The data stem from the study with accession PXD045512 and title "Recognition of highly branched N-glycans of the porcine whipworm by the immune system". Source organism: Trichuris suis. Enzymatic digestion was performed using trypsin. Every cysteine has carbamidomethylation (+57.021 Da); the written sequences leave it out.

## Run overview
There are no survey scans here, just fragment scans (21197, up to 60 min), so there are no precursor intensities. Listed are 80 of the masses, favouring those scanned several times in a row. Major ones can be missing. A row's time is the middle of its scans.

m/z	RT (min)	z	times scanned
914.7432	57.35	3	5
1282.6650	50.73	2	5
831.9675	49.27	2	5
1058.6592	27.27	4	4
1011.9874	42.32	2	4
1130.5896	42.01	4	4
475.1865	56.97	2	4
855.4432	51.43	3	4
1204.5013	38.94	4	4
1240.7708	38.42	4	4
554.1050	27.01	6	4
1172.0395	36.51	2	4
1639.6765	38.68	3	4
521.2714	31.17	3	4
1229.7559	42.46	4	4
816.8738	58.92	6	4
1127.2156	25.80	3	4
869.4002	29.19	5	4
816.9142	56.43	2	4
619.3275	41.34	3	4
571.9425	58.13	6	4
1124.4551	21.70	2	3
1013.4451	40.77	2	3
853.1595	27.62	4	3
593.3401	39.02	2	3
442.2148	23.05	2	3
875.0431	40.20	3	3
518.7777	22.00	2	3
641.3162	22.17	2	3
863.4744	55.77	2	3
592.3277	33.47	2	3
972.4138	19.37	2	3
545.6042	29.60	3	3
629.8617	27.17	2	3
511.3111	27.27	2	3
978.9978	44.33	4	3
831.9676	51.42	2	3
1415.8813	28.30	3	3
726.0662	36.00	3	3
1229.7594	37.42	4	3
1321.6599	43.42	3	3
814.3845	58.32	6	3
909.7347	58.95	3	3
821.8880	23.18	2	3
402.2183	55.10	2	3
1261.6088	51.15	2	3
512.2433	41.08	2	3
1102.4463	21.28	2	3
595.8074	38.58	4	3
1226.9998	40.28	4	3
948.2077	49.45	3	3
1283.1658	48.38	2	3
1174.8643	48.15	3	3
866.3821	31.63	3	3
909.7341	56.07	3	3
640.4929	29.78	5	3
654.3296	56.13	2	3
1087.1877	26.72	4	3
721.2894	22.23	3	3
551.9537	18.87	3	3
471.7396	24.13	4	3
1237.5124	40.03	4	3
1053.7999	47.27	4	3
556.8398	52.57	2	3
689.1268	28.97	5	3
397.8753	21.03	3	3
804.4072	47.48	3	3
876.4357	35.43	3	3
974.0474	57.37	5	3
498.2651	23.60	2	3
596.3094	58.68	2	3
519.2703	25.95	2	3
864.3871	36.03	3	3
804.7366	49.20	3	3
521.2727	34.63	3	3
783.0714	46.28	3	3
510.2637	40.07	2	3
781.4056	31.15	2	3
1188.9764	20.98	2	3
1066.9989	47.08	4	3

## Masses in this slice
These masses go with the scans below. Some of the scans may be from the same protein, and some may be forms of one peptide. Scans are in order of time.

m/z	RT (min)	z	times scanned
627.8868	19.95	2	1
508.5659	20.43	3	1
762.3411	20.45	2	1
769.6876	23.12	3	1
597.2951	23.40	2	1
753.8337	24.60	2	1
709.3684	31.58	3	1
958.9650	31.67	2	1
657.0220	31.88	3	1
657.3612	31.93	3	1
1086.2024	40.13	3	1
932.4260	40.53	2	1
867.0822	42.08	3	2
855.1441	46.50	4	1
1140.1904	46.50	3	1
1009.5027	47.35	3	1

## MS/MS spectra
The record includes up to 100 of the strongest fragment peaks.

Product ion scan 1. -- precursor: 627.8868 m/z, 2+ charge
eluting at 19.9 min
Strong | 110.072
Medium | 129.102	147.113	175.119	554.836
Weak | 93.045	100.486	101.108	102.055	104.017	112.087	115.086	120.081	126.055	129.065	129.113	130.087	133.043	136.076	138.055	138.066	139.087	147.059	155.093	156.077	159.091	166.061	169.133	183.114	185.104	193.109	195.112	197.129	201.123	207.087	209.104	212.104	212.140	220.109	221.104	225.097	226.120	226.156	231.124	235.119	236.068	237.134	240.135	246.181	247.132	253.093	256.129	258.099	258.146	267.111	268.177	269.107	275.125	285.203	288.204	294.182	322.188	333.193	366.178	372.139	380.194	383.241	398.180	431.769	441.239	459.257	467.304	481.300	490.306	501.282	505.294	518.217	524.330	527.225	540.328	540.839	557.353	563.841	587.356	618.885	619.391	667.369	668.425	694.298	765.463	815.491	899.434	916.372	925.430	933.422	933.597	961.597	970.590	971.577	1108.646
Best hit: KRPSAKPPVFK
Confidence: 99%
Runners-up: none in contention
Protein: non-specific serine/threonine protein kinase (M514_06799, A0A085NKK4)
Assignments: 101.108: a1, 112.087: imm. R-NH3, 120.081: imm. F, 129.102: y1-H2O, 129.113: imm. R, 130.087: y1-NH3, 147.113: y1, 256.129: PSA internal, 268.177: b2-NH3, 285.203: b2, 294.182: y2, 383.241: b7²⁺, 431.769: b8²⁺, 481.300: b9²⁺, 490.306: y4, 540.328: b5, 554.836: b10²⁺, 563.841: y10²⁺, 587.356: y5, 618.885: precursor-H2O²⁺, 619.391: precursor-H2O²⁺ M+1, 668.425: b6, 765.463: b7, 933.597: a9, 961.597: b9, 970.590: y9, 1108.646: b10

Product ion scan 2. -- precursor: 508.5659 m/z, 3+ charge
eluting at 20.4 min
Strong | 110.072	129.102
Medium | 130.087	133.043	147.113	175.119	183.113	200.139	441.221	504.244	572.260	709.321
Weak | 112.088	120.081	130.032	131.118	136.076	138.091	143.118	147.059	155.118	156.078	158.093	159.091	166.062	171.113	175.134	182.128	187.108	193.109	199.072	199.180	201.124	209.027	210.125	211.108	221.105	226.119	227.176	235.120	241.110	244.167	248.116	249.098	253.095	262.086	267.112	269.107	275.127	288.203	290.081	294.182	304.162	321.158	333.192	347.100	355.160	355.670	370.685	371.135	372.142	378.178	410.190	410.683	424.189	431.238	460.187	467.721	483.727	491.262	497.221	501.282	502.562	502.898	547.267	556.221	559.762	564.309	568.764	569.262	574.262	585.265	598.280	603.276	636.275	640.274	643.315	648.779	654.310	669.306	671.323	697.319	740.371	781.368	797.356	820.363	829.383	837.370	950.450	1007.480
Best hit: QVCEGLQHMHER
Confidence: 99%
Runners-up: none in contention
Protein: non-specific serine/threonine protein kinase (M514_06799, A0A085NKK4)
Assignments: 110.072: imm. H, 112.088: imm. R-NH3, 133.043: imm. C(cam), 143.118: GL-CO internal, 158.093: y1-NH3, 171.113: GL internal, 175.119: y1, 200.139: a2, 210.125: b2-H2O, 211.108: b2-NH3, 241.110: HM-CO internal, 262.086: CE-CO internal, 269.107: HM internal, 290.081: CE internal, 304.162: y2, 347.100: CEG internal, 355.160: y5²⁺, 371.135: b3-NH3, 410.190: y6-H2O²⁺, 410.683: y6-NH3²⁺, 424.189: y3-NH3, 441.221: y3, 460.187: CEGL internal, 467.721: b8-H2O²⁺, 502.562: precursor-H2O³⁺, 502.898: precursor-NH3³⁺, 504.244: y8²⁺, 556.221: b5-H2O, 559.762: y9-H2O²⁺, 568.764: y9²⁺, 569.262: y9²⁺ M+1, 572.260: y4, 640.274: y10-NH3²⁺, 648.779: y10²⁺, 669.306: b6-H2O, 709.321: y5, 797.356: b7-H2O, 820.363: y6-NH3, 837.370: y6, 950.450: y7, 1007.480: y8

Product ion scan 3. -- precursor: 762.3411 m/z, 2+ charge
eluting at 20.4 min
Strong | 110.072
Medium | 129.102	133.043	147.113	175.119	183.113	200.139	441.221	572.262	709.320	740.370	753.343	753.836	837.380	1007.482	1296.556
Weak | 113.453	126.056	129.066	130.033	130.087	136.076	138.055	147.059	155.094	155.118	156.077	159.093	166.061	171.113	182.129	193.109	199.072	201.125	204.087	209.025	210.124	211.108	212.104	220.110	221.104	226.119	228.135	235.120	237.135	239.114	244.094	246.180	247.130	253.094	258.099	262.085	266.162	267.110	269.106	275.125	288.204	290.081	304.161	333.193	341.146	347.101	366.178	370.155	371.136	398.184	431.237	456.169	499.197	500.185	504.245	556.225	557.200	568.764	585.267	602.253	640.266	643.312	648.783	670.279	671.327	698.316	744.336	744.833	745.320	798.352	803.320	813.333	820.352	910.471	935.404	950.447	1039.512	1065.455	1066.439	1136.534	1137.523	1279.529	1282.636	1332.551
Same neutral mass as scan 2, at another charge and at about the same time. The peaks in common include that scan's y3, y4, y5, y6, y8, y8²⁺, y9²⁺ and y10²⁺.
Best hit: QVCEGLQHMHER
Confidence: 90%
Runners-up: none in contention
Protein: non-specific serine/threonine protein kinase (M514_06799, A0A085NKK4)
Assignments: 110.072: imm. H, 133.043: imm. C(cam), 171.113: GL internal, 175.119: y1, 200.139: a2, 210.124: b2-H2O, 211.108: b2-NH3, 228.135: b2, 239.114: HE-CO internal, 262.085: CE-CO internal, 267.110: HE internal, 269.106: HM internal, 290.081: CE internal, 304.161: y2, 347.101: CEG internal, 370.155: b3-H2O, 371.136: b3-NH3, 441.221: y3, 499.197: b4-H2O, 500.185: b4-NH3, 504.245: y8²⁺, 557.200: b5-NH3, 568.764: y9²⁺, 572.262: y4, 602.253: b10-NH3²⁺, 640.266: y10-NH3²⁺, 648.783: y10²⁺, 670.279: b6-NH3, 698.316: y11²⁺, 709.320: y5, 753.343: precursor-H2O²⁺, 753.836: precursor-NH3²⁺, 798.352: b7-NH3, 820.352: y6-NH3, 837.380: y6, 935.404: b8-NH3, 1007.482: y8, 1065.455: b9-H2O, 1066.439: b9-NH3, 1136.534: y9, 1279.529: y10-NH3, 1296.556: y10, 1332.551: b11-NH3

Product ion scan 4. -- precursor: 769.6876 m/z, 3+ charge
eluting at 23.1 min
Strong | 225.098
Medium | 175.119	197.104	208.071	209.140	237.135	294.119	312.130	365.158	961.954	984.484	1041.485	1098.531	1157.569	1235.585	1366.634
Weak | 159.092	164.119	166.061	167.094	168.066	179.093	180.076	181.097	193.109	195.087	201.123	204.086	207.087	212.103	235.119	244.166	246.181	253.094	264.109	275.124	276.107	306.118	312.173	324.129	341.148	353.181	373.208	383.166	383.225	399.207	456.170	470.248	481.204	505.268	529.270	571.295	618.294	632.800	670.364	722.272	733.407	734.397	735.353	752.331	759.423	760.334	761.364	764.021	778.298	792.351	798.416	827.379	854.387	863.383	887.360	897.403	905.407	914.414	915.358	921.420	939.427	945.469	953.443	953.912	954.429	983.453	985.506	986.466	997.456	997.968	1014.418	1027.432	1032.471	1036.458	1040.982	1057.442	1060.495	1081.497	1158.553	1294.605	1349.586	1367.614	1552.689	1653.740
Best hit: SHSAPTATWMHNGEQVTASHR via the M+2 peak
Confidence: 99%
Runners-up: none in contention
Protein: non-specific serine/threonine protein kinase (M514_06799, A0A085NKK4)
Assignments: 159.092: imm. W, 175.119: y1, 197.104: a2, 201.123: VT internal, 207.087: b2-H2O, 225.098: b2, 294.119: b3-H2O, 312.130: b3, 312.173: y2, 365.158: b4-H2O, 383.166: b4, 399.207: y3, 470.248: y4, 571.295: y5, 618.294: y11²⁺, 670.364: y6, 735.353: b8-H2O, 798.416: y7, 827.379: y14²⁺, 854.387: y15-NH3²⁺, 921.420: b9-H2O, 939.427: b9, 953.443: y17-NH3²⁺, 953.912: b18²⁺, 961.954: y17²⁺, 984.484: y9, 997.456: b19²⁺, 1032.471: y19-NH3²⁺, 1040.982: y19²⁺, 1041.485: y19²⁺ M+1, 1057.442: b20-NH3²⁺, 1081.497: y10-NH3, 1098.531: y10, 1235.585: y11, 1349.586: y12-NH3, 1366.634: y12, 1552.689: y13, 1653.740: y14

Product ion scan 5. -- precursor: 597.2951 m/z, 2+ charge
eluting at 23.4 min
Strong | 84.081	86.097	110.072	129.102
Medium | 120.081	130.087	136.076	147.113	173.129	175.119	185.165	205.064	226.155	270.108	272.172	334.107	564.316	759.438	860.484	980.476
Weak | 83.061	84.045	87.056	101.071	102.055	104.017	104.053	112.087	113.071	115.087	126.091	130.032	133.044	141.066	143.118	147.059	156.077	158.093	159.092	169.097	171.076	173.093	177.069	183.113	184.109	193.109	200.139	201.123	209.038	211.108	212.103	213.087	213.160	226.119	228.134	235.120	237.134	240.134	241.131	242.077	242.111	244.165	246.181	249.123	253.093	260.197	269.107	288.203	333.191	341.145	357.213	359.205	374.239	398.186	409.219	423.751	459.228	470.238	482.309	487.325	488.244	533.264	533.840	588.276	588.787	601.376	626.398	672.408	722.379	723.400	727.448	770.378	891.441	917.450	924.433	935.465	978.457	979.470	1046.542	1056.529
Best hit: M(ox)GETSANLNLK
Confidence: 99%
Runners-up: none in contention
Protein: non-specific serine/threonine protein kinase (M514_06799, A0A085NKK4)
Assignments: 84.045: imm. E-H2O, 84.081: imm. K-NH3, 86.097: imm. L/I, 87.056: imm. N, 102.055: imm. E, 104.053: imm. M, 129.102: y1-H2O, 130.087: y1-NH3, 141.066: b2-CH4SO, 147.113: y1, 177.069: a2, 205.064: b2, 260.197: y2, 270.108: b3-CH4SO, 334.107: b3, 357.213: y3-NH3, 374.239: y3, 487.325: y4, 588.787: precursor-NH3²⁺, 672.408: y6, 759.438: y7, 860.484: y8, 1046.542: y10

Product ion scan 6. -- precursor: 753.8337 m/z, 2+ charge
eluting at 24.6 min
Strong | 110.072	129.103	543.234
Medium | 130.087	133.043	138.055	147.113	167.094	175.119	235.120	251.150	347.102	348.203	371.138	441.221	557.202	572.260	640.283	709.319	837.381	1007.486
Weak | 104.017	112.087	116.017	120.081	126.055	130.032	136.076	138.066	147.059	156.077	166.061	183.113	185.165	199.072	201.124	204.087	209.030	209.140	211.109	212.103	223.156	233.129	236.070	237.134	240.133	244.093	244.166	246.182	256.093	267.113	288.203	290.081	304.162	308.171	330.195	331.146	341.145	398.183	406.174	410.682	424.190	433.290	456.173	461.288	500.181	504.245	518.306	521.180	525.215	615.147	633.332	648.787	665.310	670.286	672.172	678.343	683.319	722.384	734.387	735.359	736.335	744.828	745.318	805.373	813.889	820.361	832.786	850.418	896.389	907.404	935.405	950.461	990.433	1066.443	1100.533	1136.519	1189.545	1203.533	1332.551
Relative to scan 3, the neutral mass is about 17.01 Da lighter. Shared peaks include scan 3's y3, y4, y5, y6, y8, y8²⁺, y9 and y10²⁺.
Best hit: (pyro)-QVCEGLQHMHER
Confidence: 99%
Runners-up: none in contention
Protein: non-specific serine/threonine protein kinase (M514_06799, A0A085NKK4)
Assignments: 110.072: imm. H, 112.087: imm. R-NH3, 133.043: imm. C(cam), 175.119: y1, 183.113: a2, 211.109: b2, 304.162: y2, 347.102: CEG internal, 371.138: b3, 410.682: y6-NH3²⁺, 424.190: y3-NH3, 441.221: y3, 500.181: b4, 504.245: y8²⁺, 525.215: b9-NH3²⁺, 557.202: b5, 572.260: y4, 648.787: y10²⁺, 670.286: b6, 709.319: y5, 744.828: precursor-H2O²⁺, 745.318: precursor-NH3²⁺, 837.381: y6, 907.404: a8, 935.405: b8, 950.461: y7, 1007.486: y8, 1066.443: b9, 1136.519: y9, 1332.551: b11

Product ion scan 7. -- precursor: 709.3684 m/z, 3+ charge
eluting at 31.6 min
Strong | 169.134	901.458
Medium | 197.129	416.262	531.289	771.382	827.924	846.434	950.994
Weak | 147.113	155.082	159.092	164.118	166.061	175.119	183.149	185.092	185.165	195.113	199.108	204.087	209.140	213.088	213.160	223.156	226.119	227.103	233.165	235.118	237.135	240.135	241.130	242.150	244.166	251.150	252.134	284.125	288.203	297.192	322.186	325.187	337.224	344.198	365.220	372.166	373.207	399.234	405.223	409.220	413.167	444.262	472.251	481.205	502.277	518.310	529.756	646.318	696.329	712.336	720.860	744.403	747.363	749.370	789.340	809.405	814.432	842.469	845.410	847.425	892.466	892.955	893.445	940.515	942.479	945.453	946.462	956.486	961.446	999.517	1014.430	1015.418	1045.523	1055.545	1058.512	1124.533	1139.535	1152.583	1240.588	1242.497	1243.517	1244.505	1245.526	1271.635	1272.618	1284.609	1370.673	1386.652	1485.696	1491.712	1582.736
Best hit: GAPVFLTRPEPDVTDDQIR
Confidence: 99%
Runners-up: none in contention
Protein: non-specific serine/threonine protein kinase (M514_06799, A0A085NKK4)
Assignments: 169.134: PV-CO internal, 175.119: y1, 185.092: PD-CO internal, 197.129: PV internal, 199.108: PE-CO internal, 213.088: PD internal, 226.119: b3, 227.103: PE internal, 242.150: QI internal, 288.203: y2, 297.192: a4, 325.187: b4, 344.198: PVF internal, 399.234: y3-NH3, 416.262: y3, 444.262: a5, 472.251: b5, 518.310: FLTR internal, 529.756: y9²⁺, 531.289: y4, 646.318: y5, 720.860: y12²⁺, 747.363: y6, 771.382: y13²⁺, 827.924: y14²⁺, 846.434: y7, 901.458: y15²⁺, 942.479: y16-NH3²⁺, 950.994: y16²⁺, 999.517: y17²⁺, 1058.512: y9, 1284.609: y11

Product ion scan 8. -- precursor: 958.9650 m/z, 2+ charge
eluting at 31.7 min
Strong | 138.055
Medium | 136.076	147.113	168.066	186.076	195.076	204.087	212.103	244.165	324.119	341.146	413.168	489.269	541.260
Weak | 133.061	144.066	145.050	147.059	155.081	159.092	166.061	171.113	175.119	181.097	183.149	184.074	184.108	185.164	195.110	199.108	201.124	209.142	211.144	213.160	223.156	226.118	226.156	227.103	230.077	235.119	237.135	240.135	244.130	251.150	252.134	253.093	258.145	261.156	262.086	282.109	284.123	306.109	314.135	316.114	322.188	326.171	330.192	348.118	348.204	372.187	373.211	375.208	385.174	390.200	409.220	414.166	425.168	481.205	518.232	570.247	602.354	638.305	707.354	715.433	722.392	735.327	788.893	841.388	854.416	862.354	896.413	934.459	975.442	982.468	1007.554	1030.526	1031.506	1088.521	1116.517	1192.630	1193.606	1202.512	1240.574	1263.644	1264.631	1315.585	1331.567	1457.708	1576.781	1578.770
Best hit: NPEPTDAGQYELIVENK
Confidence: 99%
Runners-up: none in contention
Protein: non-specific serine/threonine protein kinase (M514_06799, A0A085NKK4)
Assignments: 136.076: imm. Y, 147.113: y1, 184.108: a2, 195.076: b2-NH3, 212.103: b2, 244.130: y2-NH3, 261.156: y2, 314.135: PTD internal, 324.119: b3-NH3, 341.146: b3, 372.187: y3-H2O, 385.174: PTDA internal, 390.200: y3, 489.269: y4, 602.354: y5, 715.433: y6, 788.893: y14²⁺, 1007.554: y8, 1192.630: y10, 1202.512: b11, 1263.644: y11, 1315.585: b12, 1576.781: y14

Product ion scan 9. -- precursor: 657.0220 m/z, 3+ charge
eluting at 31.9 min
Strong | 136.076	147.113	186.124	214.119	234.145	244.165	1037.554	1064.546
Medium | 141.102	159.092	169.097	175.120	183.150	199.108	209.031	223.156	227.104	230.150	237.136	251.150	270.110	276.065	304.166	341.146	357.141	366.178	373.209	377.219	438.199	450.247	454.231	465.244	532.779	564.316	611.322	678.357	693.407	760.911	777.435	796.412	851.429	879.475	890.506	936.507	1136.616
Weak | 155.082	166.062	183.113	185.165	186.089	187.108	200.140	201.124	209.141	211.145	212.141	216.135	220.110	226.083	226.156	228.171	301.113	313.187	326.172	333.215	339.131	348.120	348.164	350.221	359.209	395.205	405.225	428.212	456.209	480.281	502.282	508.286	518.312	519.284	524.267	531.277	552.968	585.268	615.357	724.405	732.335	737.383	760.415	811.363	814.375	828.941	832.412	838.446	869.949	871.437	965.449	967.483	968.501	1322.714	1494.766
Best hit: NVVHLDVKPENIMFVSK
Confidence: 99%
Runners-up: none in contention
Protein: non-specific serine/threonine protein kinase (M514_06799, A0A085NKK4)
Assignments: 147.113: y1, 186.124: a2, 214.119: b2, 216.135: y2-H2O, 234.145: y2, 313.187: b3, 333.215: y3, 341.146: PEN internal, 350.221: VHL internal, 366.178: HLD internal, 450.247: b4, 454.231: PENI internal, 465.244: VHLD internal, 480.281: y4, 524.267: y9-NH3²⁺, 532.779: y9²⁺, 552.968: y14³⁺, 585.268: PENIM internal, 611.322: y5, 678.357: b6, 724.405: y6, 732.335: PENIMF internal, 760.415: y13²⁺, 760.911: y13²⁺ M+1, 777.435: b7, 828.941: y14²⁺, 838.446: y7, 967.483: y8, 1064.546: y9

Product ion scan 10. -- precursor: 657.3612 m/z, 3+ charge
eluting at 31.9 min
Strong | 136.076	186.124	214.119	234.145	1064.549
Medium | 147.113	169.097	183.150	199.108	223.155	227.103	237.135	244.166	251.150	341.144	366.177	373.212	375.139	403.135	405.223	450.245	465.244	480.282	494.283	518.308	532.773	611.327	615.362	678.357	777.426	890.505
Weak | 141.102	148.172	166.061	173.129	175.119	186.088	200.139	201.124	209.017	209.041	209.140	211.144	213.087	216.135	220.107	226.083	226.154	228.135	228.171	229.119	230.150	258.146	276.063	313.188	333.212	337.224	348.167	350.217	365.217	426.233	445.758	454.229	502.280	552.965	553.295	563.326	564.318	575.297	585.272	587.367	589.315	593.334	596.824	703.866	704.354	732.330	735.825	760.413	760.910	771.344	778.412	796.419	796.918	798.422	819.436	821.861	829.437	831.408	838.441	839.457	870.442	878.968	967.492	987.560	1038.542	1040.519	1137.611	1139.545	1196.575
Best hit: NVVHLDVKPENIMFVSK via the M+1 peak
Confidence: 99%
Runners-up: none in contention
Protein: non-specific serine/threonine protein kinase (M514_06799, A0A085NKK4)
Assignments: 147.113: y1, 186.124: a2, 214.119: b2, 216.135: y2-H2O, 234.145: y2, 313.188: b3, 333.212: y3, 341.144: PEN internal, 350.217: VHL internal, 366.177: HLD internal, 450.245: b4, 454.229: PENI internal, 465.244: VHLD internal, 480.282: y4, 532.773: y9²⁺, 552.965: y14³⁺, 553.295: y14³⁺ M+1, 563.326: b5, 585.272: PENIM internal, 596.824: y10²⁺, 611.327: y5, 678.357: b6, 703.866: y12²⁺, 760.413: y13²⁺, 760.910: y13²⁺ M+1, 777.426: b7, 967.492: y8, 1064.549: y9

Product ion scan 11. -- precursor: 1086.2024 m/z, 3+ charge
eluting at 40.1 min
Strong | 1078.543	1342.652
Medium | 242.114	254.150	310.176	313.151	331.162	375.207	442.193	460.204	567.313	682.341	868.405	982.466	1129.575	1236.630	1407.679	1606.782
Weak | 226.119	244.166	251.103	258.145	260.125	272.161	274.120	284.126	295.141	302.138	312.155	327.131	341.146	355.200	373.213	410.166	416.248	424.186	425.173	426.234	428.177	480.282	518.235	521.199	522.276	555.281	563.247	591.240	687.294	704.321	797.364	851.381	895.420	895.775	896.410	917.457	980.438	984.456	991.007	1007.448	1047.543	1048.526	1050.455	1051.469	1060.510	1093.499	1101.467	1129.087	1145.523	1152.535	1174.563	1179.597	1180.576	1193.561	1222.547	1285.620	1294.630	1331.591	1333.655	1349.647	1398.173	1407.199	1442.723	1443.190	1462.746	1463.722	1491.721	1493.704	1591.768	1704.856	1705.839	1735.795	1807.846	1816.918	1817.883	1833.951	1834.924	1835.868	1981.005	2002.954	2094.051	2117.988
Best hit: ISATAEPDNTYLFELELRDPIADDSGLYK
Confidence: 99%
Runners-up: none in contention
Protein: non-specific serine/threonine protein kinase (M514_06799, A0A085NKK4)
Assignments: 242.114: SAT-H2O internal, 244.166: a3, 254.150: b3-H2O, 258.145: SGL internal, 260.125: SAT internal, 272.161: b3, 310.176: y2, 327.131: PDN internal, 331.162: SATA internal, 355.200: b4-H2O, 373.213: b4, 426.234: b5-H2O, 428.177: PDNT internal, 480.282: y4, 555.281: b6-H2O, 567.313: y5, 591.240: PDNTY internal, 682.341: y6, 704.321: PDNTYL internal, 797.364: y7, 851.381: y8-NH3, 868.405: y8, 917.457: y16²⁺, 982.466: b10-H2O, 991.007: y17²⁺, 1047.543: y18²⁺, 1060.510: y10-H2O, 1078.543: y10, 1129.087: y19²⁺, 1145.523: b11-H2O, 1179.597: y20²⁺, 1193.561: y11, 1236.630: y21²⁺, 1285.620: y22-NH3²⁺, 1333.655: y23-H2O²⁺, 1342.652: y23²⁺, 1349.647: y12, 1398.173: y24-H2O²⁺, 1407.199: y24²⁺, 1442.723: y25²⁺, 1462.746: y13, 1591.768: y14, 1704.856: y15, 1816.918: y16-NH3, 1833.951: y16, 1981.005: y17, 2094.051: y18

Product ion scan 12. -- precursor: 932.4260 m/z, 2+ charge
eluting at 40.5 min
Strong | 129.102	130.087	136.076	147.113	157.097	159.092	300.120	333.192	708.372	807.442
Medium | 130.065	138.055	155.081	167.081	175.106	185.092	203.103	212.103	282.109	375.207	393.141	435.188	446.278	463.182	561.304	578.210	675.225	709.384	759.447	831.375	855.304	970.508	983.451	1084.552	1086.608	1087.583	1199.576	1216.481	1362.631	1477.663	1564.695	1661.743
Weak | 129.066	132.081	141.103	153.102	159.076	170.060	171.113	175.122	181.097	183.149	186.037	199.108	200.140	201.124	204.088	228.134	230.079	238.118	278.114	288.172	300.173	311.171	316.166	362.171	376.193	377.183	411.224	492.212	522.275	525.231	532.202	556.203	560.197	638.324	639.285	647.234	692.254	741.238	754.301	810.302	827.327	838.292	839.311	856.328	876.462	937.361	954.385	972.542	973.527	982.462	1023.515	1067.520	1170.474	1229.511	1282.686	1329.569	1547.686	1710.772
Best hit: TTPSDYDNYVFDIWK
Confidence: 99%
Runners-up: none in contention
Protein: non-specific serine/threonine protein kinase (M514_06799, A0A085NKK4)
Assignments: 129.102: y1-H2O, 130.087: y1-NH3, 136.076: imm. Y, 147.113: y1, 159.092: imm. W, 171.113: TP-CO internal, 175.106: a2, 181.097: TP-H2O internal, 185.092: b2-H2O, 199.108: TP internal, 203.103: b2, 230.079: DN internal, 278.114: NY internal, 282.109: PSD-H2O internal, 300.120: PSD internal, 300.173: IW internal, 316.166: y2-NH3, 333.192: y2, 362.171: VFD internal, 377.183: NYV internal, 393.141: YDN internal, 446.278: y3, 463.182: PSDY internal, 492.212: DNYV internal, 525.231: YVFD internal, 556.203: YDNY internal, 561.304: y4, 578.210: PSDYD internal, 692.254: PSDYDN internal, 708.372: y5, 807.442: y6, 831.375: y13²⁺, 970.508: y7, 1067.520: y8-NH3, 1084.552: y8, 1199.576: y9, 1362.631: y10, 1477.663: y11, 1547.686: y12-NH3, 1564.695: y12, 1661.743: y13

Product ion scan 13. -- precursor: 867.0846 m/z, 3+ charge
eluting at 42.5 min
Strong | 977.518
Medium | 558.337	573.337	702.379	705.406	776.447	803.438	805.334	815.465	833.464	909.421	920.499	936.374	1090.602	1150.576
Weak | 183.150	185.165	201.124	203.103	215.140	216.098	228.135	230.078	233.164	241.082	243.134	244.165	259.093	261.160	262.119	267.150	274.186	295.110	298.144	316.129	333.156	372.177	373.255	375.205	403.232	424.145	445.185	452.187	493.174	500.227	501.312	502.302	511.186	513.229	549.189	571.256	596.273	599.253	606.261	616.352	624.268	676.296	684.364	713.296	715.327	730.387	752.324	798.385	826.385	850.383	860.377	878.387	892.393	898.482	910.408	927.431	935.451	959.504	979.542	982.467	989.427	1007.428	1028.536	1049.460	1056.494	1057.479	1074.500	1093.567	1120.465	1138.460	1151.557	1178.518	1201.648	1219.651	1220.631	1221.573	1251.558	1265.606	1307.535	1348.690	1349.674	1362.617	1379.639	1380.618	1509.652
Best hit: TTPAESQYEMLEEIGSGAFGQVVR
Confidence: 99%
Runners-up: none in contention
Protein: non-specific serine/threonine protein kinase (M514_06799, A0A085NKK4)
Assignments: 203.103: b2, 216.098: SGA internal, 274.186: y2, 333.156: FGQ internal, 372.177: LEE internal, 373.255: y3, 500.227: b5, 501.312: y4, 513.229: PAESQ internal, 558.337: y5, 676.296: PAESQY internal, 705.406: y6, 715.327: b7, 776.447: y7, 833.464: y8, 860.377: b8-H2O, 878.387: b8, 920.499: y9, 959.504: y10-H2O, 977.518: y10, 989.427: b9-H2O, 1007.428: b9, 1090.602: y11, 1120.465: b10-H2O, 1138.460: b10, 1201.648: y12-H2O, 1219.651: y12, 1251.558: b11, 1348.690: y13, 1380.618: b12, 1509.652: b13

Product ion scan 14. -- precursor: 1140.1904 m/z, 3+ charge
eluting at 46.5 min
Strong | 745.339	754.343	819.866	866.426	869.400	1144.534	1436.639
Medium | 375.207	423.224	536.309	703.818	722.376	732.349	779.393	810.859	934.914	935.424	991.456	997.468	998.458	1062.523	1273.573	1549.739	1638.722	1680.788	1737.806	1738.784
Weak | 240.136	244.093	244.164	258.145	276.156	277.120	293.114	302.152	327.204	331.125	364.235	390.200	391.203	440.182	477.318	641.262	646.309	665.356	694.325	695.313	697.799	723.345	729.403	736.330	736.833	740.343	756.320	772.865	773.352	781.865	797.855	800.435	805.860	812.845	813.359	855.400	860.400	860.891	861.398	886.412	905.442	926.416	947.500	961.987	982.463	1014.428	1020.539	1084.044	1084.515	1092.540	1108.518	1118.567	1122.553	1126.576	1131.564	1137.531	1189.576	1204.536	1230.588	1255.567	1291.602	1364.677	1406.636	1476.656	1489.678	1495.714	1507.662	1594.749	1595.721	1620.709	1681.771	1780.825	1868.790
Best hit: LIHLHDAFDNDDTMVMIYEFMSGGELFEK via the M+1 peak
Confidence: 99%
Runners-up: none in contention
Protein: non-specific serine/threonine protein kinase (M514_06799, A0A085NKK4)
Assignments: 244.093: GGE internal, 258.145: y2-H2O, 276.156: y2, 277.120: EF internal, 293.114: YE internal, 331.125: SGGE internal, 364.235: b3, 390.200: y7²⁺, 423.224: y3, 440.182: YEF internal, 477.318: b4, 536.309: y4, 646.309: b11²⁺, 665.356: y5, 695.313: b12-NH3²⁺, 703.818: b12²⁺, 722.376: y6, 729.403: b6, 745.339: b13-H2O²⁺, 754.343: b13²⁺, 779.393: y7, 800.435: b7, 810.859: b14-H2O²⁺, 819.866: b14²⁺, 860.400: b15-H2O²⁺, 860.891: b15-NH3²⁺, 861.398: b15-NH3²⁺ M+1, 866.426: y8, 869.400: b15²⁺, 926.416: b16-NH3²⁺, 934.914: b16²⁺, 935.424: b16²⁺ M+1, 947.500: b8, 982.463: b17-H2O²⁺, 991.456: b17²⁺, 997.468: y9, 1062.523: b9, 1137.531: b19²⁺, 1144.534: y10, 1255.567: y11-H2O, 1273.573: y11, 1291.602: b11, 1406.636: b12, 1436.639: y12, 1489.678: b13-H2O, 1507.662: b13, 1549.739: y13, 1620.709: b14-H2O, 1638.722: b14, 1680.788: y14, 1737.806: b15

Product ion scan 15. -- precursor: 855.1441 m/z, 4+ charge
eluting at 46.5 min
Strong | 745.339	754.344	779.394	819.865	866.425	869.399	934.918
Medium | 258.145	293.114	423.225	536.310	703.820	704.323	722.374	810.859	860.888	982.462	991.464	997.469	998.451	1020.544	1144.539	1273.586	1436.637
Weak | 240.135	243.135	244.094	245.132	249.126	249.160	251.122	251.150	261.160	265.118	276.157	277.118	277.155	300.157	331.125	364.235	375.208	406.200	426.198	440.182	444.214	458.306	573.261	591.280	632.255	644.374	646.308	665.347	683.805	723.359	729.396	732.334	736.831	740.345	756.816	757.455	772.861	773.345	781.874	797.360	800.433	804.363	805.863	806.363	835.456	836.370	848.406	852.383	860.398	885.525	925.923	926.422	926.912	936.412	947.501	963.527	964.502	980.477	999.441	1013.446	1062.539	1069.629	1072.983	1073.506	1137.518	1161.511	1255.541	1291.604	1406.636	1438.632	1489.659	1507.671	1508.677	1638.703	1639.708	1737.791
Best hit: LIHLHDAFDNDDTMVMIYEFMSGGELFEK
Confidence: 99%
Runners-up: none in contention
Protein: non-specific serine/threonine protein kinase (M514_06799, A0A085NKK4)
Assignments: 243.135: EL internal, 244.094: GGE internal, 245.132: MI internal, 249.160: IY-CO internal, 251.150: IH internal, 258.145: y2-H2O, 261.160: LF internal, 265.118: YE-CO internal, 276.157: y2, 277.118: EF internal, 277.155: IY internal, 293.114: YE internal, 300.157: GEL internal, 331.125: SGGE internal, 364.235: b3, 406.200: y3-NH3, 423.225: y3, 440.182: YEF internal, 536.310: y4, 646.308: b11²⁺, 665.347: y5, 703.820: b12²⁺, 704.323: b12²⁺ M+1, 722.374: y6, 729.396: b6, 745.339: b13-H2O²⁺, 754.344: b13²⁺, 779.394: y7, 800.433: b7, 810.859: b14-H2O²⁺, 819.865: b14²⁺, 848.406: y8-H2O, 860.398: b15-H2O²⁺, 860.888: b15-NH3²⁺, 866.425: y8, 869.399: b15²⁺, 925.923: b16-H2O²⁺, 926.422: b16-H2O²⁺ M+1, 934.918: b16²⁺, 947.501: b8, 982.462: b17-H2O²⁺, 991.464: b17²⁺, 997.469: y9, 1062.539: b9, 1072.983: b18²⁺, 1137.518: b19²⁺, 1144.539: y10, 1273.586: y11, 1291.604: b11, 1406.636: b12, 1436.637: y12, 1489.659: b13-H2O, 1507.671: b13, 1508.677: b13 M+1, 1638.703: b14, 1639.708: b14 M+1, 1737.791: b15

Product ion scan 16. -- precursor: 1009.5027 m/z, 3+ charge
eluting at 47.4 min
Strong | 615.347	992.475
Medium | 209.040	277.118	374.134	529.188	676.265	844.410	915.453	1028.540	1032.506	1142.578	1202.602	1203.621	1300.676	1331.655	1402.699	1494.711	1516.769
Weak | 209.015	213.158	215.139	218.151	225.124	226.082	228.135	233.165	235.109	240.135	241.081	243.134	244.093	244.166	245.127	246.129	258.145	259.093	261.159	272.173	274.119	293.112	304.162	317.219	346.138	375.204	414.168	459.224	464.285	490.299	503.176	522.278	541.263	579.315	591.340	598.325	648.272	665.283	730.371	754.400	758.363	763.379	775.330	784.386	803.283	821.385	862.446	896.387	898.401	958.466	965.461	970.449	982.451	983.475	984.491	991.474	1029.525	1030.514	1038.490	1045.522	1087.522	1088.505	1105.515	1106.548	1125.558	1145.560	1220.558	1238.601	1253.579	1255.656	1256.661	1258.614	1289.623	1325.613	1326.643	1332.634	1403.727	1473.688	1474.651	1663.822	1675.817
Best hit: FLEKPPDMTVTEKDDVVATCQTKDTR via the M+2 peak
Confidence: 30%
Runners-up: none in contention
Protein: non-specific serine/threonine protein kinase (M514_06799, A0A085NKK4), if the peptide is right
Assignments: 233.165: a2, 261.159: b2, 598.325: b5-NH3, 615.347: b5, 958.466: b8, 983.475: y17²⁺, 1253.579: b22²⁺, 1516.769: b13

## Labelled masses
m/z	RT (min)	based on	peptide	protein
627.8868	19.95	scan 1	KRPSAKPPVFK	non-specific serine/threonine protein kinase (A0A085NKK4)
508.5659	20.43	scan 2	QVCEGLQHMHER	non-specific serine/threonine protein kinase (A0A085NKK4)
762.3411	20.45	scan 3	QVCEGLQHMHER	non-specific serine/threonine protein kinase (A0A085NKK4)
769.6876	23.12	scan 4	SHSAPTATWMHNGEQVTASHR via the M+2 peak	non-specific serine/threonine protein kinase (A0A085NKK4)
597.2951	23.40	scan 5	M(ox)GETSANLNLK	non-specific serine/threonine protein kinase (A0A085NKK4)
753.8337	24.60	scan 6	(pyro)-QVCEGLQHMHER	non-specific serine/threonine protein kinase (A0A085NKK4)
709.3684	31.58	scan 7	GAPVFLTRPEPDVTDDQIR	non-specific serine/threonine protein kinase (A0A085NKK4)
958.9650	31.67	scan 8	NPEPTDAGQYELIVENK	non-specific serine/threonine protein kinase (A0A085NKK4)
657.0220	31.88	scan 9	NVVHLDVKPENIMFVSK	non-specific serine/threonine protein kinase (A0A085NKK4)
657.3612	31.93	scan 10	NVVHLDVKPENIMFVSK via the M+1 peak	non-specific serine/threonine protein kinase (A0A085NKK4)
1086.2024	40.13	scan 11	ISATAEPDNTYLFELELRDPIADDSGLYK	non-specific serine/threonine protein kinase (A0A085NKK4)
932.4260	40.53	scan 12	TTPSDYDNYVFDIWK	non-specific serine/threonine protein kinase (A0A085NKK4)
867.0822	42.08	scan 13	TTPAESQYEMLEEIGSGAFGQVVR	non-specific serine/threonine protein kinase (A0A085NKK4)
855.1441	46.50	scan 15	LIHLHDAFDNDDTMVMIYEFMSGGELFEK	non-specific serine/threonine protein kinase (A0A085NKK4)
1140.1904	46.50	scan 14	LIHLHDAFDNDDTMVMIYEFMSGGELFEK via the M+1 peak	non-specific serine/threonine protein kinase (A0A085NKK4)
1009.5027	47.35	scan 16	FLEKPPDMTVTEKDDVVATCQTKDTR via the M+2 peak (only a guess)	non-specific serine/threonine protein kinase (A0A085NKK4), if the peptide is right

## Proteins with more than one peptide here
- Scans 1, 2, 3, 4, 5, 6, 7, 8, 9, 10, 11, 12, 13, 14 and 15: 11 peptides of non-specific serine/threonine protein kinase (M514_06799, A0A085NKK4). These scans cover residues 136-156, 159-187, 300-310, 324-342, 391-407, 447-457, 5880-5894, 5905-5928, 5969-5997 and 6016-6044 of its 6868 residues. Scan 16 may belong here too.